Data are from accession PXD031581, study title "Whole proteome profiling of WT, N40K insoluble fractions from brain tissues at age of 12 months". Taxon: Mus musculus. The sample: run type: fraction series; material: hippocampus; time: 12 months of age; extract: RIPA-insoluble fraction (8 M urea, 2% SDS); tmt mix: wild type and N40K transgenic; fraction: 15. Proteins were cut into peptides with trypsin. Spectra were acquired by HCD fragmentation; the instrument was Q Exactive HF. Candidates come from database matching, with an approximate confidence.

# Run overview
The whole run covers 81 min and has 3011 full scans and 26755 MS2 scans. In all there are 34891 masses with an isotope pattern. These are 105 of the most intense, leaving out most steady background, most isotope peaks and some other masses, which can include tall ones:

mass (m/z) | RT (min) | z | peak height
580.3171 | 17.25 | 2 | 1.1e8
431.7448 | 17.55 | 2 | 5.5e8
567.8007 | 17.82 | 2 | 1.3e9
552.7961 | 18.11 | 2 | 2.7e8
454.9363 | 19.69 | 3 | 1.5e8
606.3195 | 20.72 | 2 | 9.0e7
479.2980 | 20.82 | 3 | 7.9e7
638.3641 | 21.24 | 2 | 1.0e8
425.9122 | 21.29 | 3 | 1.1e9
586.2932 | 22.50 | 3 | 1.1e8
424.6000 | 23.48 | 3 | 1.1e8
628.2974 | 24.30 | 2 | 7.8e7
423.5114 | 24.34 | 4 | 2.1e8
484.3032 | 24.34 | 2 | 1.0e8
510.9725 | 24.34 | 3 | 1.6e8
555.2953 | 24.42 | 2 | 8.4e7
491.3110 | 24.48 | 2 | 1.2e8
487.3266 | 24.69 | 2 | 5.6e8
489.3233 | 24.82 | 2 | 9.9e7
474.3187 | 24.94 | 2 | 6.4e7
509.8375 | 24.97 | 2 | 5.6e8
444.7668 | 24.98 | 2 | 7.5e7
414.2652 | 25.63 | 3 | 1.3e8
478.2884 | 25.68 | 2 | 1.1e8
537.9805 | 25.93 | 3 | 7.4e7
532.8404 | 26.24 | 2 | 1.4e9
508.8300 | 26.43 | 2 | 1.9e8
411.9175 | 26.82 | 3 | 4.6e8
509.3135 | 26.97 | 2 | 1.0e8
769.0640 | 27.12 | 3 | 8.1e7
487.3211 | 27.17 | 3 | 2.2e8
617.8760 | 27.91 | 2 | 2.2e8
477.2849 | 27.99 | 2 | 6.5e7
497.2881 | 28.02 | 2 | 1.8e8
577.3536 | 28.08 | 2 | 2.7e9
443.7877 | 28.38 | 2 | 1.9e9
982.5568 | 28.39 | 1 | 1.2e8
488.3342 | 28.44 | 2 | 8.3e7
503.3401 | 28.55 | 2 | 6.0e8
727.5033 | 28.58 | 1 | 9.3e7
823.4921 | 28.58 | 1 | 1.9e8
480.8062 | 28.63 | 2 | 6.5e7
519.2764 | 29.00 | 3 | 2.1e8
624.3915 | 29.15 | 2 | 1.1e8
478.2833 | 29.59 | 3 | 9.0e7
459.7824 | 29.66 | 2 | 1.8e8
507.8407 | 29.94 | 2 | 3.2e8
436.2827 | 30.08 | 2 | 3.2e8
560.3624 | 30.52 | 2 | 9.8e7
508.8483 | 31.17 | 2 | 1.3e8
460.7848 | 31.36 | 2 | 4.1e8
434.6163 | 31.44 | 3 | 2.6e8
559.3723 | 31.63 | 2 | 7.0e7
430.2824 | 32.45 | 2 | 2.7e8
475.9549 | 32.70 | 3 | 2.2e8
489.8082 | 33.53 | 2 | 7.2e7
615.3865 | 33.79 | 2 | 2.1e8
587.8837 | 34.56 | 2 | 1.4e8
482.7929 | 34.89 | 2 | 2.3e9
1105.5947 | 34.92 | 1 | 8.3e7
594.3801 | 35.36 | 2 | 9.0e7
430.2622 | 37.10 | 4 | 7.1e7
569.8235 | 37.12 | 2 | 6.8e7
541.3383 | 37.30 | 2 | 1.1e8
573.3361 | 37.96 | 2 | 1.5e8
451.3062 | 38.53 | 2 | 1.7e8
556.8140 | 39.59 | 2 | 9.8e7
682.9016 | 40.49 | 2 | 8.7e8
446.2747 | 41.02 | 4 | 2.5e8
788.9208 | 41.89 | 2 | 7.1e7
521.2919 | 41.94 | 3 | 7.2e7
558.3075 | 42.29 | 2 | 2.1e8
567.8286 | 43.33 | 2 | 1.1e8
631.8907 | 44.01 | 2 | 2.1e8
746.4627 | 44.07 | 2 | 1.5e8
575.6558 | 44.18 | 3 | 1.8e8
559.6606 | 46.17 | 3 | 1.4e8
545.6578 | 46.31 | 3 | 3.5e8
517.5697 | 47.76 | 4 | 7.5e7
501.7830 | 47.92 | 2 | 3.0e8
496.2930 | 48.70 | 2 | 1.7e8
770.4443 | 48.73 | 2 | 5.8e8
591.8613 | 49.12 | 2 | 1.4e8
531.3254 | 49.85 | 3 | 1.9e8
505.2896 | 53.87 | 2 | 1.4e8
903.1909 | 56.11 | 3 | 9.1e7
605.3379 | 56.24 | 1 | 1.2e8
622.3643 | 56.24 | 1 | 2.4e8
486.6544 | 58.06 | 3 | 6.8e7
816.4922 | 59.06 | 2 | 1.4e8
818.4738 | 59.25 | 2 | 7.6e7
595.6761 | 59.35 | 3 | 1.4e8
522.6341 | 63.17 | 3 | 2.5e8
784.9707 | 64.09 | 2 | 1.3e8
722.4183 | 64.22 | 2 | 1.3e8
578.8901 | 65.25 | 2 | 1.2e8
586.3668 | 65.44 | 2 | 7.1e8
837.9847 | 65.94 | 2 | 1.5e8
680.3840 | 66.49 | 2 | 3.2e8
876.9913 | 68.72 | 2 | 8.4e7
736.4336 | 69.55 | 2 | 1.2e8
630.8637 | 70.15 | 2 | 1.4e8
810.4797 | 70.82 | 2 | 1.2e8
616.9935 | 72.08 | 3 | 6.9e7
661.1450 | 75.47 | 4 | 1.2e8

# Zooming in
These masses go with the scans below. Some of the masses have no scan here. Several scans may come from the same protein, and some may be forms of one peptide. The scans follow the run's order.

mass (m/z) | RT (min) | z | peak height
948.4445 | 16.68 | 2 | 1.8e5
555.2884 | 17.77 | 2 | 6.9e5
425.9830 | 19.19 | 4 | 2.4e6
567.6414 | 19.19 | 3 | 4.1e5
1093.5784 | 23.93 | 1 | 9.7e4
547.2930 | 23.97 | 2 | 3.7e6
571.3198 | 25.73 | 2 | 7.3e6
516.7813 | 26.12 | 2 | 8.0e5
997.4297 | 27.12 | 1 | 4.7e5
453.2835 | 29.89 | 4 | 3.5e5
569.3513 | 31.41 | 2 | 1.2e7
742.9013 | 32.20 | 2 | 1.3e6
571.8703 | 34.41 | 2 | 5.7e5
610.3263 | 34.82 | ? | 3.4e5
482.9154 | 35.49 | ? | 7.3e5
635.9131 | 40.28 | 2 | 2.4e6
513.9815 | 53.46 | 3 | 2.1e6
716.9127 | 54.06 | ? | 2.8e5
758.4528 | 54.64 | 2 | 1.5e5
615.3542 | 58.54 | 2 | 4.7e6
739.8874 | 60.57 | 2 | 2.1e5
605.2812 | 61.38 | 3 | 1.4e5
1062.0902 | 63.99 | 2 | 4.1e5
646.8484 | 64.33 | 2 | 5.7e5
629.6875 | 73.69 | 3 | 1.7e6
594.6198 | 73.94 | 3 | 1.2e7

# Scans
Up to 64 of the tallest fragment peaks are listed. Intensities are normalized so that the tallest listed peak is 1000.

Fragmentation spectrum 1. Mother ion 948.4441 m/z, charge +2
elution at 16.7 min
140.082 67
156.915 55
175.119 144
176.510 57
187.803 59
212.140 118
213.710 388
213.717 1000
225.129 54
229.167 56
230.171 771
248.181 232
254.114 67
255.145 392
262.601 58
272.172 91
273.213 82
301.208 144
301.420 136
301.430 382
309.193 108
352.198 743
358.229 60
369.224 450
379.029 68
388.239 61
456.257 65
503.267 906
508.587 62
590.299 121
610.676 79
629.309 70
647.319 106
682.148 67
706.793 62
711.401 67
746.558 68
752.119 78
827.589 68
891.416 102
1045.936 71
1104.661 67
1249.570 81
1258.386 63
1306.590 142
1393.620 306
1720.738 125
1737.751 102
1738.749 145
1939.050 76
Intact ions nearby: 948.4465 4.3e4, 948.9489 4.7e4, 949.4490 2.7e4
Candidates, best first:
- [+229.1629]-ASDSGPSSSSSSSSSPPR, probability 0.99
Marked peaks:
140.082 67 = ?
156.915 55 = ?
175.119 144 = y1
176.510 57 = ?
187.803 59 = ?
212.140 118 = ?
213.710 388 = ?
213.717 1000 = ?
225.129 54 = ?
229.167 56 = ?
230.171 771 = whole tag
248.181 232 = ?
254.114 67 = ?
255.145 392 = y2-NH3
262.601 58 = ?
272.172 91 = y2
273.213 82 = a1
301.208 144 = b1
301.420 136 = ?
301.430 382 = ?
309.193 108 = ?
352.198 743 = y3-NH3
358.229 60 = ?
369.224 450 = y3
379.029 68 = ?
388.239 61 = b2
456.257 65 = y4
503.267 906 = b3
508.587 62 = ?
590.299 121 = b4
610.676 79 = ?
629.309 70 = b5-H2O
647.319 106 = b5
682.148 67 = ?
706.793 62 = ?
711.401 67 = ?
746.558 68 = ?
752.119 78 = ?
827.589 68 = ?
891.416 102 = y9
1045.936 71 = ?
1104.661 67 = ?
1249.570 81 = y13
1258.386 63 = ?
1306.590 142 = y14
1393.620 306 = y15
1720.738 125 = ?
1737.751 102 = ?
1738.749 145 = ?
1939.050 76 = ?

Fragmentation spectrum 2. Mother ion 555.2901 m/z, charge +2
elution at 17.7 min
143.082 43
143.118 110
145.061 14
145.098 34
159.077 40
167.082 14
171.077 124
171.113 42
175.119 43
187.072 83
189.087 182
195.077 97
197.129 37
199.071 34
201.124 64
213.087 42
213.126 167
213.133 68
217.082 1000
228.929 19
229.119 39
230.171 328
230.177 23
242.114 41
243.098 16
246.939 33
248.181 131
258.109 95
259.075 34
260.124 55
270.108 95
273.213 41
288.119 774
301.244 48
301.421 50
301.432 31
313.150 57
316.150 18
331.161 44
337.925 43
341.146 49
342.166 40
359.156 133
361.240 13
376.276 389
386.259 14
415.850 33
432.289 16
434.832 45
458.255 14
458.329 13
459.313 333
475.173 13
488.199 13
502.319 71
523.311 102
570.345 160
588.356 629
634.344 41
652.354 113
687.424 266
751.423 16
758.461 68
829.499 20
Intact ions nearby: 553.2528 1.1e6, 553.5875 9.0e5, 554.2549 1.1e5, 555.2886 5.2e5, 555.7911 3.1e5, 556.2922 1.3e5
Candidates, best first:
- TDAAVEM[+15.9949]K[+229.1629], probability 0.99
Marked peaks:
143.082 43 = AA internal
143.118 110 = AV-CO internal
145.061 14 = ?
145.098 34 = ?
159.077 40 = DA-CO internal
167.082 14 = ?
171.077 124 = ?
171.113 42 = AV internal
175.119 43 = ?
187.072 83 = DA internal
189.087 182 = a2
195.077 97 = ?
197.129 37 = ?
199.071 34 = b2-H2O
201.124 64 = VE-CO internal
213.087 42 = ?
213.126 167 = ?
213.133 68 = ?
217.082 1000 = b2
228.929 19 = ?
229.119 39 = VE internal
230.171 328 = whole tag
230.177 23 = ?
242.114 41 = ?
243.098 16 = ?
246.939 33 = ?
248.181 131 = ?
258.109 95 = DAA internal
259.075 34 = ?
260.124 55 = a3
270.108 95 = b3-H2O
273.213 41 = ?
288.119 774 = b3
301.244 48 = ?
301.421 50 = ?
301.432 31 = ?
313.150 57 = ?
316.150 18 = ?
331.161 44 = a4
337.925 43 = ?
341.146 49 = b4-H2O
342.166 40 = ?
359.156 133 = b4
361.240 13 = ?
376.276 389 = y1
386.259 14 = ?
415.850 33 = ?
432.289 16 = ?
434.832 45 = ?
458.255 14 = ?
458.329 13 = ?
459.313 333 = y2-CH4SO
475.173 13 = ?
488.199 13 = ?
502.319 71 = ?
523.311 102 = y2
570.345 160 = ?
588.356 629 = y3-CH4SO
634.344 41 = y3-H2O
652.354 113 = y3
687.424 266 = y4-CH4SO
751.423 16 = y4
758.461 68 = y5-CH4SO
829.499 20 = y6-CH4SO

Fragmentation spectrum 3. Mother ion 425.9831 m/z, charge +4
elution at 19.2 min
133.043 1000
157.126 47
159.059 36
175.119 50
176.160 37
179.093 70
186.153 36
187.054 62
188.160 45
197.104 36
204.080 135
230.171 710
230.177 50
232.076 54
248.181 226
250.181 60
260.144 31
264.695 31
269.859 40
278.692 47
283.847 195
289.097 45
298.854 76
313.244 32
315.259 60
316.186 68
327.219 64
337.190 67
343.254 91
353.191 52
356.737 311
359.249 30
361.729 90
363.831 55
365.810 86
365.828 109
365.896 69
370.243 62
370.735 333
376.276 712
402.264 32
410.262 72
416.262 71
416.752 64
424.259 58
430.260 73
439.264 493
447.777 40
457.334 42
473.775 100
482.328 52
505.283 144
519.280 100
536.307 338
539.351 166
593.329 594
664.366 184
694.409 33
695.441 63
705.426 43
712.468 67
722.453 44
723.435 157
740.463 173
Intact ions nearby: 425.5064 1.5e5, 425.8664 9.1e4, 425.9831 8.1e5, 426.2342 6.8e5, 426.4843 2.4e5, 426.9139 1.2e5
Candidates, best first:
- [+229.1629]-IRGPSHC[+57.0215]AGC[+57.0215]K[+229.1629], probability 0.99
Marked peaks:
133.043 1000 = imm. C(cam)
157.126 47 = ?
159.059 36 = ?
175.119 50 = ?
176.160 37 = ?
179.093 70 = ?
186.153 36 = ?
187.054 62 = ?
188.160 45 = ?
197.104 36 = ?
204.080 135 = C[+57.0215]A-CO internal
230.171 710 = whole tag
230.177 50 = ?
232.076 54 = C[+57.0215]A internal
248.181 226 = ?
250.181 60 = b2²⁺
260.144 31 = y2-NH3²⁺
264.695 31 = ?
269.859 40 = ?
278.692 47 = b3²⁺
283.847 195 = ?
289.097 45 = C[+57.0215]AG internal
298.854 76 = ?
313.244 32 = ?
315.259 60 = a1
316.186 68 = ?
327.219 64 = b4²⁺
337.190 67 = ?
343.254 91 = b1
353.191 52 = ?
356.737 311 = ?
359.249 30 = y1-NH3
361.729 90 = b5-H2O²⁺
363.831 55 = ?
365.810 86 = ?
365.828 109 = ?
365.896 69 = ?
370.243 62 = ?
370.735 333 = b5²⁺
376.276 712 = y1
402.264 32 = ?
410.262 72 = ?
416.262 71 = ?
416.752 64 = ?
424.259 58 = ?
430.260 73 = b6-H2O²⁺
439.264 493 = b6²⁺
447.777 40 = ?
457.334 42 = ?
473.775 100 = ?
482.328 52 = b2-NH3
505.283 144 = ?
519.280 100 = b7²⁺
536.307 338 = y2
539.351 166 = b3-NH3
593.329 594 = y3
664.366 184 = y4
694.409 33 = ?
695.441 63 = ?
705.426 43 = ?
712.468 67 = a5
722.453 44 = b5-H2O
723.435 157 = b5-NH3
740.463 173 = b5

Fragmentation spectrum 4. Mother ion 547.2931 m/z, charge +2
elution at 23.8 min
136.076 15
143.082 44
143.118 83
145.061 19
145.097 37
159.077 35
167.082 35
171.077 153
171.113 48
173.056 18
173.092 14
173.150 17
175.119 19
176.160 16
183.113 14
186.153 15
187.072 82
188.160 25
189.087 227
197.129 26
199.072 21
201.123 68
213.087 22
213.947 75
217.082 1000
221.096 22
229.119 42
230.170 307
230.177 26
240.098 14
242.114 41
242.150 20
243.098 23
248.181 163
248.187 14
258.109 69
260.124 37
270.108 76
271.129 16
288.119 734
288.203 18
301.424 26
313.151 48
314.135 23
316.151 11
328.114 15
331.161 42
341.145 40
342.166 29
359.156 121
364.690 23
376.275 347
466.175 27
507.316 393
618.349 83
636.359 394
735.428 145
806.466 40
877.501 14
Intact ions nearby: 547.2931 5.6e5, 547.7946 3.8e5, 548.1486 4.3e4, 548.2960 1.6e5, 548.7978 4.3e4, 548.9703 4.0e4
Relative to scan 2, this peptide measures about 15.99 Da lighter. Shared peaks include that scan's b2, b3, b4 and y1. Shifted by that mass: scan 2's y2 to 507.32, y3 to 636.36, y4 to 735.43.
Candidates, best first:
- TDAAVEMK[+229.1629], probability 0.99
Marked peaks:
136.076 15 = ?
143.082 44 = AA internal
143.118 83 = AV-CO internal
145.061 19 = ?
145.097 37 = ?
159.077 35 = DA-CO internal
167.082 35 = ?
171.077 153 = ?
171.113 48 = AV internal
173.056 18 = ?
173.092 14 = ?
173.150 17 = ?
175.119 19 = ?
176.160 16 = ?
183.113 14 = ?
186.153 15 = ?
187.072 82 = DA internal
188.160 25 = ?
189.087 227 = a2
197.129 26 = ?
199.072 21 = b2-H2O
201.123 68 = VE-CO internal
213.087 22 = ?
213.947 75 = ?
217.082 1000 = b2
221.096 22 = ?
229.119 42 = VE internal
230.170 307 = whole tag
230.177 26 = ?
240.098 14 = ?
242.114 41 = ?
242.150 20 = AAV internal
243.098 23 = ?
248.181 163 = ?
248.187 14 = ?
258.109 69 = DAA internal
260.124 37 = a3
270.108 76 = b3-H2O
271.129 16 = ?
288.119 734 = b3
288.203 18 = ?
301.424 26 = ?
313.151 48 = ?
314.135 23 = ?
316.151 11 = ?
328.114 15 = ?
331.161 42 = a4
341.145 40 = b4-H2O
342.166 29 = ?
359.156 121 = b4
364.690 23 = ?
376.275 347 = y1
466.175 27 = ?
507.316 393 = y2
618.349 83 = y3-H2O
636.359 394 = y3
735.428 145 = y4
806.466 40 = y5
877.501 14 = y6

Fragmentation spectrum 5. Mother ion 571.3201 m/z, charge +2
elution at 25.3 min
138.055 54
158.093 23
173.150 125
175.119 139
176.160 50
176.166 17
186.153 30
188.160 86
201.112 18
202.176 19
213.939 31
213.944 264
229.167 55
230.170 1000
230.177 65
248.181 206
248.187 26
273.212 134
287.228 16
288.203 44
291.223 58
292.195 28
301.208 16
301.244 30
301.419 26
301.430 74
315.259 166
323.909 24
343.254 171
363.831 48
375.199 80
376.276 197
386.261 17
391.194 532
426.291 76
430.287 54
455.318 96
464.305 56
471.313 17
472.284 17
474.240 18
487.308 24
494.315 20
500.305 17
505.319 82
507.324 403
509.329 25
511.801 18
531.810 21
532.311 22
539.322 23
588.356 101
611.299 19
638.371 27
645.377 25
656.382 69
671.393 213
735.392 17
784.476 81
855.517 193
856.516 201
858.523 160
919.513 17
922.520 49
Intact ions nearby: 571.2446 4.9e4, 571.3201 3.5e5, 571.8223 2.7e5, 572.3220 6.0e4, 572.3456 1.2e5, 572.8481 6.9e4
Candidates, best first: none found

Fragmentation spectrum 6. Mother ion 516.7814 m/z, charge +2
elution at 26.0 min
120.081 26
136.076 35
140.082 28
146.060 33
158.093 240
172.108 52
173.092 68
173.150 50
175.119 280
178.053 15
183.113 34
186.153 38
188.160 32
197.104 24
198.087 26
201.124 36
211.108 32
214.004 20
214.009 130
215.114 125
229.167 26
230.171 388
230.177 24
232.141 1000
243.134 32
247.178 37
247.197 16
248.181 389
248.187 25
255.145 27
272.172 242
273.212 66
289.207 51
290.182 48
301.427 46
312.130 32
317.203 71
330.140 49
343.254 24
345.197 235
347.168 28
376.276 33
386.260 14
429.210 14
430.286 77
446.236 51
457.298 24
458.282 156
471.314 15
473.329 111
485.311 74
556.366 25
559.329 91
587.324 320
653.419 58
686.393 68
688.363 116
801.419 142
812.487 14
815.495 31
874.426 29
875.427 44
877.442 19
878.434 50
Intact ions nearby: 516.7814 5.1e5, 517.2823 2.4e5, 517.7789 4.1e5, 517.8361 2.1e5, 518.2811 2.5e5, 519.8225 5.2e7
Candidates, best first:
- [+229.1629]-DLEVDGR, probability 0.99
Marked peaks:
120.081 26 = ?
136.076 35 = ?
140.082 28 = ?
146.060 33 = ?
158.093 240 = y1-NH3
172.108 52 = ?
173.092 68 = ?
173.150 50 = ?
175.119 280 = y1
178.053 15 = ?
183.113 34 = ?
186.153 38 = ?
188.160 32 = ?
197.104 24 = ?
198.087 26 = ?
201.124 36 = ?
211.108 32 = ?
214.004 20 = ?
214.009 130 = ?
215.114 125 = y2-NH3
229.167 26 = ?
230.171 388 = whole tag
230.177 24 = ?
232.141 1000 = y2
243.134 32 = LE internal
247.178 37 = ?
247.197 16 = ?
248.181 389 = ?
248.187 25 = ?
255.145 27 = ?
272.172 242 = ?
273.212 66 = ?
289.207 51 = ?
290.182 48 = ?
301.427 46 = ?
312.130 32 = ?
317.203 71 = a1
330.140 49 = y3-NH3
343.254 24 = ?
345.197 235 = b1
347.168 28 = y3
376.276 33 = ?
386.260 14 = ?
429.210 14 = y4-NH3
430.286 77 = a2
446.236 51 = y4
457.298 24 = ?
458.282 156 = b2
471.314 15 = ?
473.329 111 = ?
485.311 74 = ?
556.366 25 = ?
559.329 91 = a3
587.324 320 = b3
653.419 58 = ?
686.393 68 = b4
688.363 116 = y6
801.419 142 = b5
812.487 14 = ?
815.495 31 = ?
874.426 29 = ?
875.427 44 = ?
877.442 19 = ?
878.434 50 = ?

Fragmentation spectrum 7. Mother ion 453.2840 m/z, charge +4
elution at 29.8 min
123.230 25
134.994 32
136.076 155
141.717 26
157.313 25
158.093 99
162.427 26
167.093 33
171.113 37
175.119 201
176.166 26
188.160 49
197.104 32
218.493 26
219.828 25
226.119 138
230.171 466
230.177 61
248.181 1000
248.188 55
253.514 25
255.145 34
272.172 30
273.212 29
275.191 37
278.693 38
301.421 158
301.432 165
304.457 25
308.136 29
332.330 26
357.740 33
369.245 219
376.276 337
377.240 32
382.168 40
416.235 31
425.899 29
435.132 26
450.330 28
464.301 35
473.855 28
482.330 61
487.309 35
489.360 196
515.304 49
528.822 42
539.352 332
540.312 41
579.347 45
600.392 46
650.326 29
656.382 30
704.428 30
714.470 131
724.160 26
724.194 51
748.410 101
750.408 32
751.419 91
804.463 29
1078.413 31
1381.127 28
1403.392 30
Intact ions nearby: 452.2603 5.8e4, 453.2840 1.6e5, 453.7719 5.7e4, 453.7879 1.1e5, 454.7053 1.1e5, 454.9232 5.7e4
Candidates, best first:
- [+229.1629]-RLGPTEGRPQLK[+229.1629], probability 0.99
Marked peaks:
123.230 25 = ?
134.994 32 = ?
136.076 155 = ?
141.717 26 = ?
157.313 25 = ?
158.093 99 = ?
162.427 26 = ?
167.093 33 = ?
171.113 37 = ?
175.119 201 = ?
176.166 26 = ?
188.160 49 = ?
197.104 32 = ?
218.493 26 = ?
219.828 25 = ?
226.119 138 = ?
230.171 466 = whole tag
230.177 61 = ?
248.181 1000 = ?
248.188 55 = ?
253.514 25 = ?
255.145 34 = ?
272.172 30 = ?
273.212 29 = ?
275.191 37 = ?
278.693 38 = b3²⁺
301.421 158 = ?
301.432 165 = ?
304.457 25 = ?
308.136 29 = ?
332.330 26 = ?
357.740 33 = y4²⁺
369.245 219 = ?
376.276 337 = y1
377.240 32 = ?
382.168 40 = ?
416.235 31 = ?
425.899 29 = ?
435.132 26 = ?
450.330 28 = ?
464.301 35 = y6²⁺
473.855 28 = ?
482.330 61 = b2-NH3
487.309 35 = ?
489.360 196 = y2
515.304 49 = ?
528.822 42 = y7²⁺
539.352 332 = b3-NH3
540.312 41 = b8-NH3²⁺
579.347 45 = y8²⁺
600.392 46 = y3-NH3
650.326 29 = ?
656.382 30 = y10²⁺
704.428 30 = ?
714.470 131 = y4
724.160 26 = ?
724.194 51 = ?
748.410 101 = ?
750.408 32 = ?
751.419 91 = ?
804.463 29 = ?
1078.413 31 = ?
1381.127 28 = ?
1403.392 30 = ?

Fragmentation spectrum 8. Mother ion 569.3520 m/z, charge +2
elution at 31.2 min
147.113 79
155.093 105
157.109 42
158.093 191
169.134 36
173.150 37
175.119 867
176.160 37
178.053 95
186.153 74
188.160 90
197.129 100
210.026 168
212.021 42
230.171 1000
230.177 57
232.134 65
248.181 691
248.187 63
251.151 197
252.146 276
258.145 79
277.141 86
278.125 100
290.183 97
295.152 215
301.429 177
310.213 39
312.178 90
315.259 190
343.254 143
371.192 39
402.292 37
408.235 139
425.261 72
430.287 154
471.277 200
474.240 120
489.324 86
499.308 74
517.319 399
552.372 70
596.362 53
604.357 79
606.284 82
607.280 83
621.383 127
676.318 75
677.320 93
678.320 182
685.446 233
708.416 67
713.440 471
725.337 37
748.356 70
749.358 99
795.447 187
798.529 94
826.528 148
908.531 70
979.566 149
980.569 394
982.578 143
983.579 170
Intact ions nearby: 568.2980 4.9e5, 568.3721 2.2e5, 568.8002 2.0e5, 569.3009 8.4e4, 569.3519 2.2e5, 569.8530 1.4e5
Candidates, best first:
- [+229.1629]-LSSPVLHR, probability 0.99
Marked peaks:
147.113 79 = ?
155.093 105 = ?
157.109 42 = y1-H2O
158.093 191 = y1-NH3
169.134 36 = ?
173.150 37 = ?
175.119 867 = y1
176.160 37 = ?
178.053 95 = ?
186.153 74 = ?
188.160 90 = ?
197.129 100 = ?
210.026 168 = ?
212.021 42 = ?
230.171 1000 = whole tag
230.177 57 = ?
232.134 65 = ?
248.181 691 = ?
248.187 63 = ?
251.151 197 = ?
252.146 276 = ?
258.145 79 = ?
277.141 86 = ?
278.125 100 = ?
290.183 97 = ?
295.152 215 = y2-NH3
301.429 177 = ?
310.213 39 = PVL internal
312.178 90 = y2
315.259 190 = a1
343.254 143 = b1
371.192 39 = SSPV internal
402.292 37 = a2
408.235 139 = y3-NH3
425.261 72 = y3
430.287 154 = b2
471.277 200 = ?
474.240 120 = ?
489.324 86 = a3
499.308 74 = b3-H2O
517.319 399 = b3
552.372 70 = ?
596.362 53 = b4-H2O
604.357 79 = y5-NH3
606.284 82 = ?
607.280 83 = ?
621.383 127 = y5
676.318 75 = ?
677.320 93 = ?
678.320 182 = ?
685.446 233 = a5
708.416 67 = y6
713.440 471 = b5
725.337 37 = ?
748.356 70 = ?
749.358 99 = ?
795.447 187 = y7
798.529 94 = a6
826.528 148 = b6
908.531 70 = ?
979.566 149 = ?
980.569 394 = ?
982.578 143 = ?
983.579 170 = ?

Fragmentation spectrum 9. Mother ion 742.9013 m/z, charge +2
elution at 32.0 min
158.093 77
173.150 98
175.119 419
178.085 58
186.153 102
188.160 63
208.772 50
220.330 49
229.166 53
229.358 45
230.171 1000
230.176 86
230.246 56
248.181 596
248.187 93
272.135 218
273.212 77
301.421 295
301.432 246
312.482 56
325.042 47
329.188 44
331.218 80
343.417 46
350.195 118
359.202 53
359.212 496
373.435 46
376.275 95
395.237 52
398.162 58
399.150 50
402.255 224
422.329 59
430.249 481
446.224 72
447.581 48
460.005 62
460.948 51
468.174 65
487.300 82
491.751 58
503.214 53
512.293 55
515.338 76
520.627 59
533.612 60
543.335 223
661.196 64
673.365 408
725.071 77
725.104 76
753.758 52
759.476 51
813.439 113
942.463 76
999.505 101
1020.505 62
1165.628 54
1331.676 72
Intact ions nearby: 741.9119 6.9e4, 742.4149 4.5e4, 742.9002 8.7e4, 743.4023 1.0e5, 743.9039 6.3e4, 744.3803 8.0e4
Candidates, best first:
- [+229.1629]-EAIGPDGEVVNR, probability 0.99
Marked peaks:
158.093 77 = y1-NH3
173.150 98 = ?
175.119 419 = y1
178.085 58 = ?
186.153 102 = ?
188.160 63 = ?
208.772 50 = ?
220.330 49 = ?
229.166 53 = ?
229.358 45 = ?
230.171 1000 = whole tag
230.176 86 = ?
230.246 56 = ?
248.181 596 = ?
248.187 93 = ?
272.135 218 = y2-NH3
273.212 77 = ?
301.421 295 = ?
301.432 246 = ?
312.482 56 = ?
325.042 47 = ?
329.188 44 = ?
331.218 80 = a1
343.417 46 = ?
350.195 118 = ?
359.202 53 = ?
359.212 496 = b1
373.435 46 = ?
376.275 95 = ?
395.237 52 = ?
398.162 58 = ?
399.150 50 = PDGE internal
402.255 224 = a2
422.329 59 = ?
430.249 481 = b2
446.224 72 = ?
447.581 48 = ?
460.005 62 = ?
460.948 51 = ?
468.174 65 = ?
487.300 82 = y4
491.751 58 = ?
503.214 53 = ?
512.293 55 = ?
515.338 76 = a3
520.627 59 = ?
533.612 60 = ?
543.335 223 = b3
661.196 64 = ?
673.365 408 = y6
725.071 77 = ?
725.104 76 = ?
753.758 52 = ?
759.476 51 = ?
813.439 113 = ?
942.463 76 = y9
999.505 101 = ?
1020.505 62 = ?
1165.628 54 = ?
1331.676 72 = ?

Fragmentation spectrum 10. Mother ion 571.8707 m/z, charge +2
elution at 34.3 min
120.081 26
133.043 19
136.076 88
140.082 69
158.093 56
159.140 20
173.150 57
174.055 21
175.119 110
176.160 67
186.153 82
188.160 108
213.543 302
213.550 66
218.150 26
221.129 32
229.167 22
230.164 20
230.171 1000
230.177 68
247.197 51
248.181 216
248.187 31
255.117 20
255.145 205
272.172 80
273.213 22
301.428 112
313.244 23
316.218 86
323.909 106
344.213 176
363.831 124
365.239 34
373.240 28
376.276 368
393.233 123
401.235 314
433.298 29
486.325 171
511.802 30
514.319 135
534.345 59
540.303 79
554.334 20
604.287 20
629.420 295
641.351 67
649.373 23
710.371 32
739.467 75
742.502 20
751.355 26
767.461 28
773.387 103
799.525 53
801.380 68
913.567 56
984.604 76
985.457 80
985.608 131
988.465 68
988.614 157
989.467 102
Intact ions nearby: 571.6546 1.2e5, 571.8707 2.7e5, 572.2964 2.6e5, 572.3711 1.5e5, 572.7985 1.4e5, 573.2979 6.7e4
Candidates, best first:
- [+229.1629]-NGLGPVK[+229.1629], probability 0.25
Marked peaks:
120.081 26 = ?
133.043 19 = ?
136.076 88 = ?
140.082 69 = ?
158.093 56 = ?
159.140 20 = ?
173.150 57 = ?
174.055 21 = ?
175.119 110 = ?
176.160 67 = ?
186.153 82 = ?
188.160 108 = ?
213.543 302 = ?
213.550 66 = ?
218.150 26 = ?
221.129 32 = ?
229.167 22 = ?
230.164 20 = ?
230.171 1000 = whole tag
230.177 68 = ?
247.197 51 = ?
248.181 216 = ?
248.187 31 = ?
255.117 20 = ?
255.145 205 = ?
272.172 80 = ?
273.213 22 = ?
301.428 112 = ?
313.244 23 = ?
316.218 86 = a1
323.909 106 = ?
344.213 176 = b1
363.831 124 = ?
365.239 34 = ?
373.240 28 = a2
376.276 368 = y1
393.233 123 = ?
401.235 314 = b2
433.298 29 = ?
486.325 171 = a3
511.802 30 = ?
514.319 135 = b3
534.345 59 = ?
540.303 79 = ?
554.334 20 = ?
604.287 20 = ?
629.420 295 = y4
641.351 67 = ?
649.373 23 = ?
710.371 32 = ?
739.467 75 = a6
742.502 20 = y5
751.355 26 = ?
767.461 28 = b6
773.387 103 = ?
799.525 53 = y6
801.380 68 = ?
913.567 56 = ?
984.604 76 = ?
985.457 80 = ?
985.608 131 = ?
988.465 68 = ?
988.614 157 = ?
989.467 102 = ?

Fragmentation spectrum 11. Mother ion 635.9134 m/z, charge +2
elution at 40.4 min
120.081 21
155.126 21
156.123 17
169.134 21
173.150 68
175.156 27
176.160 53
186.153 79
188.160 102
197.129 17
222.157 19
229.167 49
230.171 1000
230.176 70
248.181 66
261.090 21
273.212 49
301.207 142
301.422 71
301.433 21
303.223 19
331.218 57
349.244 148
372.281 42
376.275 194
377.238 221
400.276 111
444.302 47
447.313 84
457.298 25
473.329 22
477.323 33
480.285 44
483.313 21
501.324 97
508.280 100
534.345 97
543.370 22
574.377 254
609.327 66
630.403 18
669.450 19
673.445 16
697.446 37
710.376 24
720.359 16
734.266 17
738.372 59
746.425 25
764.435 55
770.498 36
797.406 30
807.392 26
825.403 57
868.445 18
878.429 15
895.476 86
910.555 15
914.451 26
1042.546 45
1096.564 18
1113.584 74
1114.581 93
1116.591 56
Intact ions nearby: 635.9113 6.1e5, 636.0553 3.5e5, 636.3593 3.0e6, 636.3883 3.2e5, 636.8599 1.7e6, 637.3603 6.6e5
Candidates, best first:
- [+229.1629]-AVTPVPTK[+229.1629], probability 0.99
Marked peaks:
120.081 21 = ?
155.126 21 = ?
156.123 17 = ?
169.134 21 = ?
173.150 68 = ?
175.156 27 = ?
176.160 53 = ?
186.153 79 = ?
188.160 102 = ?
197.129 17 = ?
222.157 19 = ?
229.167 49 = ?
230.171 1000 = whole tag
230.176 70 = ?
248.181 66 = ?
261.090 21 = ?
273.212 49 = a1
301.207 142 = b1
301.422 71 = ?
301.433 21 = ?
303.223 19 = ?
331.218 57 = ?
349.244 148 = ?
372.281 42 = a2
376.275 194 = y1
377.238 221 = y5-NH3²⁺
400.276 111 = b2
444.302 47 = ?
447.313 84 = ?
457.298 25 = ?
473.329 22 = a3
477.323 33 = y2
480.285 44 = ?
483.313 21 = b3-H2O
501.324 97 = b3
508.280 100 = ?
534.345 97 = ?
543.370 22 = ?
574.377 254 = y3
609.327 66 = ?
630.403 18 = ?
669.450 19 = a5
673.445 16 = y4
697.446 37 = b5
710.376 24 = ?
720.359 16 = ?
734.266 17 = ?
738.372 59 = ?
746.425 25 = ?
764.435 55 = ?
770.498 36 = y5
797.406 30 = ?
807.392 26 = ?
825.403 57 = ?
868.445 18 = ?
878.429 15 = ?
895.476 86 = ?
910.555 15 = ?
914.451 26 = ?
1042.546 45 = ?
1096.564 18 = ?
1113.584 74 = ?
1114.581 93 = ?
1116.591 56 = ?

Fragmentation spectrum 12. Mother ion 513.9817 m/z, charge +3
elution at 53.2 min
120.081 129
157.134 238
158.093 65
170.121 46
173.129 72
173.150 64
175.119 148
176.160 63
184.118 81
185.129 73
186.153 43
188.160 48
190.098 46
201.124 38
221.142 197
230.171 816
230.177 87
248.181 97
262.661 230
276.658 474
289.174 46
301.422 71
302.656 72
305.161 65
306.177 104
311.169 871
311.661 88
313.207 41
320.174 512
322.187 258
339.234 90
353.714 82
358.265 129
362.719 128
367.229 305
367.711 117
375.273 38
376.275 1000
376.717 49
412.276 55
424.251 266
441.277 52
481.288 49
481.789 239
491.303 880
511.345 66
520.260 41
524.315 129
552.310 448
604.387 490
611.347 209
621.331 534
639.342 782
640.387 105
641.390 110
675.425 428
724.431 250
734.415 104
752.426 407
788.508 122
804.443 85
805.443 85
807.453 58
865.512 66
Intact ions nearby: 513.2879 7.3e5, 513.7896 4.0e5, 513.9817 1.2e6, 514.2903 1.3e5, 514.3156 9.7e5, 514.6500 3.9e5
Candidates, best first:
- [+229.1629]-HGQSLLALDK[+229.1629], probability 0.99
Marked peaks:
120.081 129 = ?
157.134 238 = LA-CO internal
158.093 65 = ?
170.121 46 = ?
173.129 72 = SL-CO internal
173.150 64 = ?
175.119 148 = ?
176.160 63 = ?
184.118 81 = b1²⁺
185.129 73 = LA internal
186.153 43 = ?
188.160 48 = ?
190.098 46 = ?
201.124 38 = SL internal
221.142 197 = ?
230.171 816 = whole tag
230.177 87 = ?
248.181 97 = ?
262.661 230 = ?
276.658 474 = b3²⁺
289.174 46 = ?
301.422 71 = ?
302.656 72 = ?
305.161 65 = ?
306.177 104 = ?
311.169 871 = b4-H2O²⁺
311.661 88 = b4-NH3²⁺
313.207 41 = ?
320.174 512 = b4²⁺
322.187 258 = ?
339.234 90 = a1
353.714 82 = ?
358.265 129 = y1-H2O
362.719 128 = ?
367.229 305 = b1
367.711 117 = b5-H2O²⁺
375.273 38 = ?
376.275 1000 = y1
376.717 49 = b5²⁺
412.276 55 = ?
424.251 266 = b2
441.277 52 = ?
481.288 49 = ?
481.789 239 = ?
491.303 880 = y2
511.345 66 = ?
520.260 41 = ?
524.315 129 = a3
552.310 448 = b3
604.387 490 = y3
611.347 209 = a4
621.331 534 = b4-H2O
639.342 782 = b4
640.387 105 = ?
641.390 110 = ?
675.425 428 = y4
724.431 250 = a5
734.415 104 = b5-H2O
752.426 407 = b5
788.508 122 = y5
804.443 85 = ?
805.443 85 = ?
807.453 58 = ?
865.512 66 = b6

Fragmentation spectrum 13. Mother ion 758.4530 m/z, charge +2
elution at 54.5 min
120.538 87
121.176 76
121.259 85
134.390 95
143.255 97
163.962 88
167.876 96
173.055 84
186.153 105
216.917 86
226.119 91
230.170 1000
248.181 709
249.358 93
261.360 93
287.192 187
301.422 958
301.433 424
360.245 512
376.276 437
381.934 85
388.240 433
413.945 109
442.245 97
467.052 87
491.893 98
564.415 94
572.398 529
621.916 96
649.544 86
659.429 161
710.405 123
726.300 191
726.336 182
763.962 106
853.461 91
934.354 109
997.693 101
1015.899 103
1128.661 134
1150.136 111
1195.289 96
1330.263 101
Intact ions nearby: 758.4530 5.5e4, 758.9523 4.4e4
Candidates, best first:
- [+229.1629]-GTPPQFSPVK[+229.1629], probability 0.99
Marked peaks:
120.538 87 = ?
121.176 76 = ?
121.259 85 = ?
134.390 95 = ?
143.255 97 = ?
163.962 88 = ?
167.876 96 = ?
173.055 84 = ?
186.153 105 = ?
216.917 86 = ?
226.119 91 = ?
230.170 1000 = whole tag
248.181 709 = ?
249.358 93 = ?
261.360 93 = ?
287.192 187 = b1
301.422 958 = ?
301.433 424 = ?
360.245 512 = a2
376.276 437 = y1
381.934 85 = ?
388.240 433 = b2
413.945 109 = ?
442.245 97 = ?
467.052 87 = ?
491.893 98 = ?
564.415 94 = ?
572.398 529 = y3
621.916 96 = ?
649.544 86 = ?
659.429 161 = y4
710.405 123 = b5
726.300 191 = ?
726.336 182 = ?
763.962 106 = ?
853.461 91 = ?
934.354 109 = ?
997.693 101 = ?
1015.899 103 = ?
1128.661 134 = y8
1150.136 111 = ?
1195.289 96 = ?
1330.263 101 = ?

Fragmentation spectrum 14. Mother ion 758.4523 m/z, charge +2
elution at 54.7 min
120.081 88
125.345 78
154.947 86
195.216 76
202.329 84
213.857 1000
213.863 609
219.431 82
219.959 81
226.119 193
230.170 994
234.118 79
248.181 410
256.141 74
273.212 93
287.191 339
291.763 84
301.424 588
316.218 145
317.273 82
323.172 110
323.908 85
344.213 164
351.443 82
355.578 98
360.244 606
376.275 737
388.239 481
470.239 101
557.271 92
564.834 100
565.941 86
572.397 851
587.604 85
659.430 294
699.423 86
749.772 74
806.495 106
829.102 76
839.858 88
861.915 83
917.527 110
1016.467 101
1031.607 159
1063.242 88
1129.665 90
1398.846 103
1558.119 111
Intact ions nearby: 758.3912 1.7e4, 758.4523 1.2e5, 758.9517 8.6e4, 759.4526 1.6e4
The same precursor as scan 13 and at about the same time. Shared peaks include that scan's b1, b2, y1, y3 and y4.
Candidates, best first:
- [+229.1629]-GTPPQFSPVK[+229.1629], probability 0.99
Marked peaks:
120.081 88 = imm. F
125.345 78 = ?
154.947 86 = ?
195.216 76 = ?
202.329 84 = ?
213.857 1000 = ?
213.863 609 = ?
219.431 82 = ?
219.959 81 = ?
226.119 193 = ?
230.170 994 = whole tag
234.118 79 = ?
248.181 410 = ?
256.141 74 = ?
273.212 93 = ?
287.191 339 = b1
291.763 84 = ?
301.424 588 = ?
316.218 145 = ?
317.273 82 = ?
323.172 110 = PPQ internal
323.908 85 = ?
344.213 164 = ?
351.443 82 = ?
355.578 98 = ?
360.244 606 = a2
376.275 737 = y1
388.239 481 = b2
470.239 101 = PPQF internal
557.271 92 = PPQFS internal
564.834 100 = y8²⁺
565.941 86 = ?
572.397 851 = y3
587.604 85 = ?
659.430 294 = y4
699.423 86 = ?
749.772 74 = ?
806.495 106 = y5
829.102 76 = ?
839.858 88 = ?
861.915 83 = ?
917.527 110 = y6-NH3
1016.467 101 = ?
1031.607 159 = y7
1063.242 88 = ?
1129.665 90 = ?
1398.846 103 = ?
1558.119 111 = ?

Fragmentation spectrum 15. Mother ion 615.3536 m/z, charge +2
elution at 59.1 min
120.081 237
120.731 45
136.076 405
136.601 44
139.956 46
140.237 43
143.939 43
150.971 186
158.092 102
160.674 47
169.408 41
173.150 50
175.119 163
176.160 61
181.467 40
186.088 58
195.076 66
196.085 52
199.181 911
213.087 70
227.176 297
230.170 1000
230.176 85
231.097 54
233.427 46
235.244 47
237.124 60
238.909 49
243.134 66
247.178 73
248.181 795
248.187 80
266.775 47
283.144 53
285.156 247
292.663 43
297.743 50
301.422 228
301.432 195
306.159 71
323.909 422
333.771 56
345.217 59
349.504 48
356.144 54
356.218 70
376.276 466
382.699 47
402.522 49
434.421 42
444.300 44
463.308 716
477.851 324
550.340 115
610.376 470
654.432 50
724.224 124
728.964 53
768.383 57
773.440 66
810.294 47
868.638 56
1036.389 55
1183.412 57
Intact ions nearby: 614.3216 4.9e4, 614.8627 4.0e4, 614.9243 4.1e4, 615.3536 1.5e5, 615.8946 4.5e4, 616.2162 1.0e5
Candidates, best first: not identified

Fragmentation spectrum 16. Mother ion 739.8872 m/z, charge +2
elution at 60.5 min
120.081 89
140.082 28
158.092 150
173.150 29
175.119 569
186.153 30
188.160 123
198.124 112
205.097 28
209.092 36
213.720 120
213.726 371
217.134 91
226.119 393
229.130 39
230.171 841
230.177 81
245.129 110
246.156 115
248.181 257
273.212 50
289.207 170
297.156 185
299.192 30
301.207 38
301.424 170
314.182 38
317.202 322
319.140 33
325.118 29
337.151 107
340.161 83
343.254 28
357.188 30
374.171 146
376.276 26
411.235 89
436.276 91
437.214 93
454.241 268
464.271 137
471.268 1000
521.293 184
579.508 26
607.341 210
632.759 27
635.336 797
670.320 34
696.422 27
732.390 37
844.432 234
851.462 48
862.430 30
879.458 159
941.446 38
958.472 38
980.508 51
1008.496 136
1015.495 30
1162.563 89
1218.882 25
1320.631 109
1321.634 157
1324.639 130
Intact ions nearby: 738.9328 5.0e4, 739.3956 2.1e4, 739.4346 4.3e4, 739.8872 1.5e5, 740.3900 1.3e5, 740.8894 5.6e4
Candidates, best first:
- [+229.1629]-SFGNPFEPQAR, probability 0.99
Marked peaks:
120.081 89 = imm. F
140.082 28 = ?
158.092 150 = y1-NH3
173.150 29 = ?
175.119 569 = y1
186.153 30 = ?
188.160 123 = ?
198.124 112 = PQ-CO internal
205.097 28 = FG internal
209.092 36 = ?
213.720 120 = ?
213.726 371 = ?
217.134 91 = PF-CO internal
226.119 393 = PQ internal
229.130 39 = y2-NH3
230.171 841 = whole tag
230.177 81 = ?
245.129 110 = PF internal
246.156 115 = y2
248.181 257 = ?
273.212 50 = ?
289.207 170 = a1
297.156 185 = PQA internal
299.192 30 = ?
301.207 38 = ?
301.424 170 = ?
314.182 38 = ?
317.202 322 = b1
319.140 33 = FGN internal
325.118 29 = ?
337.151 107 = ?
340.161 83 = ?
343.254 28 = ?
357.188 30 = y3-NH3
374.171 146 = PFE internal
376.276 26 = ?
411.235 89 = ?
436.276 91 = a2
437.214 93 = ?
454.241 268 = y4-NH3
464.271 137 = b2
471.268 1000 = y4
521.293 184 = b3
579.508 26 = ?
607.341 210 = a4
632.759 27 = ?
635.336 797 = b4
670.320 34 = PFEPQA internal
696.422 27 = ?
732.390 37 = b5
844.432 234 = y7
851.462 48 = a6
862.430 30 = b6-NH3
879.458 159 = b6
941.446 38 = y8-NH3
958.472 38 = y8
980.508 51 = a7
1008.496 136 = b7
1015.495 30 = y9
1162.563 89 = y10
1218.882 25 = ?
1320.631 109 = ?
1321.634 157 = ?
1324.639 130 = ?

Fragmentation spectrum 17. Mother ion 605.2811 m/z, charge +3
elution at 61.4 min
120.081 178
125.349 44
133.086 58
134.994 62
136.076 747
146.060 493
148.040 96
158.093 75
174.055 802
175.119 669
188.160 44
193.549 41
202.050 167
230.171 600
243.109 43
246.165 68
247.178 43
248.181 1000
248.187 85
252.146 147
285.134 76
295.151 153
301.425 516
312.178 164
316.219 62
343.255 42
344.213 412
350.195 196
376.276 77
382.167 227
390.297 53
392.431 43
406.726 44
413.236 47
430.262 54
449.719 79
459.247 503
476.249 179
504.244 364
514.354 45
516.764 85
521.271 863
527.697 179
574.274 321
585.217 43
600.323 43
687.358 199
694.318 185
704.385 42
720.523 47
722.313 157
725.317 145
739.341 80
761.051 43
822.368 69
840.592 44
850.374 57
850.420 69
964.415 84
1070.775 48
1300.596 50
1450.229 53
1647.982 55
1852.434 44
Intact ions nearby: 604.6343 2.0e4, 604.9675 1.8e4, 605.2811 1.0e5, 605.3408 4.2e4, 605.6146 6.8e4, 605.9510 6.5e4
Candidates, best first:
- [+229.1629]-NC[+57.0215]W[+31.9898]QNYLDFHR, probability 0.90
Marked peaks:
120.081 178 = imm. F
125.349 44 = ?
133.086 58 = ?
134.994 62 = ?
136.076 747 = imm. Y
146.060 493 = ?
148.040 96 = ?
158.093 75 = y1-NH3
174.055 802 = ?
175.119 669 = y1
188.160 44 = ?
193.549 41 = ?
202.050 167 = ?
230.171 600 = whole tag
243.109 43 = ?
246.165 68 = ?
247.178 43 = ?
248.181 1000 = ?
248.187 85 = ?
252.146 147 = ?
285.134 76 = ?
295.151 153 = y2-NH3
301.425 516 = ?
312.178 164 = y2
316.219 62 = a1
343.255 42 = ?
344.213 412 = b1
350.195 196 = ?
376.276 77 = ?
382.167 227 = ?
390.297 53 = ?
392.431 43 = ?
406.726 44 = ?
413.236 47 = ?
430.262 54 = ?
449.719 79 = ?
459.247 503 = y3
476.249 179 = a2
504.244 364 = b2
514.354 45 = ?
516.764 85 = ?
521.271 863 = ?
527.697 179 = ?
574.274 321 = y4
585.217 43 = ?
600.323 43 = ?
687.358 199 = y5
694.318 185 = a3
704.385 42 = ?
720.523 47 = ?
722.313 157 = b3
725.317 145 = ?
739.341 80 = ?
761.051 43 = ?
822.368 69 = ?
840.592 44 = ?
850.374 57 = b4
850.420 69 = y6
964.415 84 = b5
1070.775 48 = ?
1300.596 50 = ?
1450.229 53 = ?
1647.982 55 = ?
1852.434 44 = ?

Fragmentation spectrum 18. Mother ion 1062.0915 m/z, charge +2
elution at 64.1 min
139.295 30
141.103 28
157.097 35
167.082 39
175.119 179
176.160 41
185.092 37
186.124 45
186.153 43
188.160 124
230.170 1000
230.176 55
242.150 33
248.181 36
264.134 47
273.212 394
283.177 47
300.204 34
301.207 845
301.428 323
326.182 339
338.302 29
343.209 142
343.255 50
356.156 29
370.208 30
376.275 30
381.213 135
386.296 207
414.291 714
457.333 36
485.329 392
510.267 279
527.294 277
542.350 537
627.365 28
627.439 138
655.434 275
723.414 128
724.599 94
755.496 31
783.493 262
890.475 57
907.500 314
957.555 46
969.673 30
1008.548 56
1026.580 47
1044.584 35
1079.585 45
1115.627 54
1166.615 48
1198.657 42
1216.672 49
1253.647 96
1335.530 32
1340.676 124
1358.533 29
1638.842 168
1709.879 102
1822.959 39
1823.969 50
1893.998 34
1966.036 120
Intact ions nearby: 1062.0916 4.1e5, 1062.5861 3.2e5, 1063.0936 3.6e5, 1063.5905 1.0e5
Candidates, best first:
- [+229.1629]-ALAGLQSSSATPSPVPSPAR, probability 0.99
Marked peaks:
139.295 30 = ?
141.103 28 = ?
157.097 35 = PS-CO internal
167.082 39 = PS-H2O internal
175.119 179 = y1
176.160 41 = ?
185.092 37 = PS internal
186.124 45 = ?
186.153 43 = ?
188.160 124 = ?
230.170 1000 = whole tag
230.176 55 = ?
242.150 33 = LQ internal
248.181 36 = ?
264.134 47 = ?
273.212 394 = a1
283.177 47 = ?
300.204 34 = ?
301.207 845 = b1
301.428 323 = ?
326.182 339 = y3-NH3
338.302 29 = ?
343.209 142 = y3
343.255 50 = ?
356.156 29 = ?
370.208 30 = AGLQ internal
376.275 30 = ?
381.213 135 = PSPV internal
386.296 207 = a2
414.291 714 = b2
457.333 36 = a3
485.329 392 = b3
510.267 279 = y5-NH3
527.294 277 = y5
542.350 537 = b4
627.365 28 = ?
627.439 138 = a5
655.434 275 = b5
723.414 128 = y7
724.599 94 = ?
755.496 31 = a6
783.493 262 = b6
890.475 57 = y9-NH3
907.500 314 = y9
957.555 46 = b8
969.673 30 = ?
1008.548 56 = y10
1026.580 47 = b9-H2O
1044.584 35 = b9
1079.585 45 = y11
1115.627 54 = b10
1166.615 48 = y12
1198.657 42 = b11-H2O
1216.672 49 = b11
1253.647 96 = y13
1335.530 32 = ?
1340.676 124 = y14
1358.533 29 = ?
1638.842 168 = y17
1709.879 102 = y18
1822.959 39 = y19
1823.969 50 = y19 iso1
1893.998 34 = ?
1966.036 120 = ?

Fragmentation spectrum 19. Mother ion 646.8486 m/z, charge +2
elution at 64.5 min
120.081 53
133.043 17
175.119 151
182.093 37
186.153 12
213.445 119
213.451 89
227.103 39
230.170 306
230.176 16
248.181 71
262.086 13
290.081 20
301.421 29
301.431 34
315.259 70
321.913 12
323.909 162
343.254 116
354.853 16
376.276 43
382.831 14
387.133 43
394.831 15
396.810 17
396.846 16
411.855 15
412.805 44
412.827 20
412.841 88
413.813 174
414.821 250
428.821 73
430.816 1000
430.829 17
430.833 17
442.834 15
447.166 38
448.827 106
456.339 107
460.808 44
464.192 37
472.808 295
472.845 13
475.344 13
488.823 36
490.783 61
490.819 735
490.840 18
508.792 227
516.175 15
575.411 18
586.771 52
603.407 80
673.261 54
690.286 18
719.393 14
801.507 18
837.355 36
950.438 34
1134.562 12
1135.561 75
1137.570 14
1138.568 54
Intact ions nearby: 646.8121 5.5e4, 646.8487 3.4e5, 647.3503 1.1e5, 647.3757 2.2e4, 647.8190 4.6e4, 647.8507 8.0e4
Candidates, best first:
- [+229.1629]-LIFPEC[+57.0215]ER, probability 0.90
Marked peaks:
120.081 53 = imm. F
133.043 17 = imm. C(cam)
175.119 151 = y1
182.093 37 = ?
186.153 12 = ?
213.445 119 = ?
213.451 89 = ?
227.103 39 = ?
230.170 306 = whole tag
230.176 16 = ?
248.181 71 = ?
262.086 13 = ?
290.081 20 = ?
301.421 29 = ?
301.431 34 = ?
315.259 70 = a1
321.913 12 = ?
323.909 162 = ?
343.254 116 = b1
354.853 16 = ?
376.276 43 = ?
382.831 14 = ?
387.133 43 = ?
394.831 15 = ?
396.810 17 = ?
396.846 16 = ?
411.855 15 = ?
412.805 44 = ?
412.827 20 = ?
412.841 88 = ?
413.813 174 = ?
414.821 250 = ?
428.821 73 = ?
430.816 1000 = ?
430.829 17 = ?
430.833 17 = ?
442.834 15 = ?
447.166 38 = y3-NH3
448.827 106 = ?
456.339 107 = b2
460.808 44 = ?
464.192 37 = y3
472.808 295 = ?
472.845 13 = ?
475.344 13 = ?
488.823 36 = ?
490.783 61 = ?
490.819 735 = ?
490.840 18 = ?
508.792 227 = ?
516.175 15 = ?
575.411 18 = a3
586.771 52 = ?
603.407 80 = b3
673.261 54 = y5-NH3
690.286 18 = y5
719.393 14 = ?
801.507 18 = ?
837.355 36 = y6
950.438 34 = y7
1134.562 12 = ?
1135.561 75 = ?
1137.570 14 = ?
1138.568 54 = ?

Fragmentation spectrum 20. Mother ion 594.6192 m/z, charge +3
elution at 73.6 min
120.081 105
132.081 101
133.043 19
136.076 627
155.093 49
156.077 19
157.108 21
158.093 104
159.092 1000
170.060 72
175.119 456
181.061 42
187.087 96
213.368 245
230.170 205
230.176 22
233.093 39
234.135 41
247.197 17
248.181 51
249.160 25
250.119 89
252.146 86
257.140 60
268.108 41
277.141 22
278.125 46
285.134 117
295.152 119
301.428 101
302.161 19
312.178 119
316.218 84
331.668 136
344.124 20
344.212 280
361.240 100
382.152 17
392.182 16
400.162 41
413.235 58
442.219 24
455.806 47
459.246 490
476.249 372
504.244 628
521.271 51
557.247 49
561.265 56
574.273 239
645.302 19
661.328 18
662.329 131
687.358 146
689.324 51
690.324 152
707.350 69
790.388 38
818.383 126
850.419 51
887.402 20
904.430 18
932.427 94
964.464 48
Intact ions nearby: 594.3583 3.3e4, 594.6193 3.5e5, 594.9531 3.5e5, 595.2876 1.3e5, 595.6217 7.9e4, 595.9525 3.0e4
Against scan 17, this peptide measures about 31.99 Da lighter. Shared peaks include that scan's b1, b2, y1, y2, y3, y4, y5 and y6. Moved by the same mass: that scan's b3 to 690.32, b4 to 818.38, b5 to 932.43.
Candidates, best first:
- [+229.1629]-NC[+57.0215]WQNYLDFHR, probability 0.99
Marked peaks:
120.081 105 = imm. F
132.081 101 = ?
133.043 19 = imm. C(cam)
136.076 627 = imm. Y
155.093 49 = ?
156.077 19 = ?
157.108 21 = y1-H2O
158.093 104 = y1-NH3
159.092 1000 = imm. W
170.060 72 = ?
175.119 456 = y1
181.061 42 = ?
187.087 96 = ?
213.368 245 = ?
230.170 205 = whole tag
230.176 22 = ?
233.093 39 = ?
234.135 41 = ?
247.197 17 = ?
248.181 51 = ?
249.160 25 = ?
250.119 89 = ?
252.146 86 = ?
257.140 60 = FH-CO internal
268.108 41 = ?
277.141 22 = ?
278.125 46 = ?
285.134 117 = FH internal
295.152 119 = y2-NH3
301.428 101 = ?
302.161 19 = ?
312.178 119 = y2
316.218 84 = a1
331.668 136 = ?
344.124 20 = ?
344.212 280 = b1
361.240 100 = ?
382.152 17 = ?
392.182 16 = YLD internal
400.162 41 = DFH internal
413.235 58 = ?
442.219 24 = y3-NH3
455.806 47 = ?
459.246 490 = y3
476.249 372 = a2
504.244 628 = b2
521.271 51 = ?
557.247 49 = y4-NH3
561.265 56 = ?
574.273 239 = y4
645.302 19 = ?
661.328 18 = ?
662.329 131 = a3
687.358 146 = y5
689.324 51 = ?
690.324 152 = b3
707.350 69 = ?
790.388 38 = a4
818.383 126 = b4
850.419 51 = y6
887.402 20 = ?
904.430 18 = a5
932.427 94 = b5
964.464 48 = y7

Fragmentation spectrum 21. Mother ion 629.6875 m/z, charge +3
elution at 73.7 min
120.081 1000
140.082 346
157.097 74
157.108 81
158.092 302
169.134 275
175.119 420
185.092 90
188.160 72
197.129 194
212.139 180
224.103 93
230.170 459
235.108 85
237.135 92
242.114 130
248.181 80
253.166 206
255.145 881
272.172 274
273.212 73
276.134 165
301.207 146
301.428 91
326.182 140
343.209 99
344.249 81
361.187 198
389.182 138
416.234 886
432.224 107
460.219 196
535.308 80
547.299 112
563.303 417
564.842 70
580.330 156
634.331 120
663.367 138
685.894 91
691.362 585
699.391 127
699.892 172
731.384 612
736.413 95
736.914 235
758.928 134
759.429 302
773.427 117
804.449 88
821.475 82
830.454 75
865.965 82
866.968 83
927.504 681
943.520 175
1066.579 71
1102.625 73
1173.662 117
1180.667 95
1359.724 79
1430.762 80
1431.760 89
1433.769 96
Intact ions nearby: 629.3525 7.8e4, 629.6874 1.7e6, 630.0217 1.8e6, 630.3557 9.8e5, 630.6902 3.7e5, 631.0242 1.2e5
Candidates, best first:
- [+229.1629]-ADFQLRPVPSGFAPR, probability 0.99
Marked peaks:
120.081 1000 = imm. F
140.082 346 = ?
157.097 74 = PS-CO internal
157.108 81 = y1-H2O
158.092 302 = y1-NH3
169.134 275 = PV-CO internal
175.119 420 = y1
185.092 90 = PS internal
188.160 72 = ?
197.129 194 = PV internal
212.139 180 = ?
224.103 93 = PSG-H2O internal
230.170 459 = whole tag
235.108 85 = ?
237.135 92 = ?
242.114 130 = PSG internal
248.181 80 = ?
253.166 206 = ?
255.145 881 = y2-NH3
272.172 274 = y2
273.212 73 = a1
276.134 165 = FQ internal
301.207 146 = b1
301.428 91 = ?
326.182 140 = y3-NH3
343.209 99 = y3
344.249 81 = ?
361.187 198 = ?
389.182 138 = PSGF internal
416.234 886 = b2
432.224 107 = ?
460.219 196 = PSGFA internal
535.308 80 = a3
547.299 112 = y5
563.303 417 = b3
564.842 70 = ?
580.330 156 = ?
634.331 120 = y6
663.367 138 = a4
685.894 91 = ?
691.362 585 = b4
699.391 127 = b11²⁺
699.892 172 = b11²⁺ iso1
731.384 612 = y7
736.413 95 = y13²⁺
736.914 235 = ?
758.928 134 = ?
759.429 302 = ?
773.427 117 = ?
804.449 88 = b5
821.475 82 = ?
830.454 75 = y8
865.965 82 = ?
866.968 83 = ?
927.504 681 = y9
943.520 175 = b6-NH3
1066.579 71 = y10-NH3
1102.625 73 = ?
1173.662 117 = ?
1180.667 95 = ?
1359.724 79 = ?
1430.762 80 = ?
1431.760 89 = ?
1433.769 96 = ?

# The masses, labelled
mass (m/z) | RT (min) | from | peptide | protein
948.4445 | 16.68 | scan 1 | [+229.1629]-ASDSGPSSSSSSSSSPPR | Dbn1
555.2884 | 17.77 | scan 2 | TDAAVEM[+15.9949]K[+229.1629] | Dbn1
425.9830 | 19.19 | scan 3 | [+229.1629]-IRGPSHC[+57.0215]AGC[+57.0215]K[+229.1629] | Ablim3
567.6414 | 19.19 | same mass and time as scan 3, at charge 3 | [+229.1629]-IRGPSHC[+57.0215]AGC[+57.0215]K[+229.1629] | Ablim3
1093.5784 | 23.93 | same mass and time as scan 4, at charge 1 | TDAAVEMK[+229.1629] | Dbn1
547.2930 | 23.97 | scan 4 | TDAAVEMK[+229.1629] | Dbn1
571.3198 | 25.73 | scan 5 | unknown | -
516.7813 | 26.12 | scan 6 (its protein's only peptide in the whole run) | [+229.1629]-DLEVDGR | Rab9b (rests on one peptide)
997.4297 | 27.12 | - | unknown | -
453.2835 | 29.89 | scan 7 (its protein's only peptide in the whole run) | [+229.1629]-RLGPTEGRPQLK[+229.1629] | Mrps12 (rests on one peptide)
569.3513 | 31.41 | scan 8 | [+229.1629]-LSSPVLHR | Dbn1
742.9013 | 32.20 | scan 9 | [+229.1629]-EAIGPDGEVVNR | Caskin1
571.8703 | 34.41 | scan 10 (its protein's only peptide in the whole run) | [+229.1629]-NGLGPVK[+229.1629] (only a guess) | Arnt2, if the peptide is right (rests on one peptide)
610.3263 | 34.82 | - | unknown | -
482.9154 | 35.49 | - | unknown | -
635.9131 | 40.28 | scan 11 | [+229.1629]-AVTPVPTK[+229.1629] | Larp1
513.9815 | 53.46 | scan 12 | [+229.1629]-HGQSLLALDK[+229.1629] | Ablim3
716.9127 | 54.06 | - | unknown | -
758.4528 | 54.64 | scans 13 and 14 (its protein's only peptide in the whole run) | [+229.1629]-GTPPQFSPVK[+229.1629] | Fat1 (rests on one peptide)
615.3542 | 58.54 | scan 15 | unknown | -
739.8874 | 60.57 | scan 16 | [+229.1629]-SFGNPFEPQAR | Camkk1
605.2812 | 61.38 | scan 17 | [+229.1629]-NC[+57.0215]W[+31.9898]QNYLDFHR | Cox6b1
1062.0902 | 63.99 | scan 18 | [+229.1629]-ALAGLQSSSATPSPVPSPAR | Caskin1
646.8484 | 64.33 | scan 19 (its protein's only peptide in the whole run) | [+229.1629]-LIFPEC[+57.0215]ER | Gucy1a1 (rests on one peptide)
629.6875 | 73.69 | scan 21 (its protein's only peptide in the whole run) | [+229.1629]-ADFQLRPVPSGFAPR | Ttyh1 (rests on one peptide)
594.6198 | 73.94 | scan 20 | [+229.1629]-NC[+57.0215]WQNYLDFHR | Cox6b1

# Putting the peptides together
- Scans 1, 2, 4 and 8: 3 peptides of Drebrin (Dbn1, Q9QXS6). These scans cover residues 140-147, 166-173 and 330-347 of its 706 residues.
- Scans 3 and 12: 2 peptides of Actin-binding LIM protein 3 (Ablim3, Q69ZX8). These scans cover residues 145-155 and 160-169 of its 682 residues.
- Scans 9 and 18: 2 peptides of Caskin-1 (Caskin1, Q6P9K8). These scans cover residues 1053-1064 and 1288-1307 of its 1431 residues.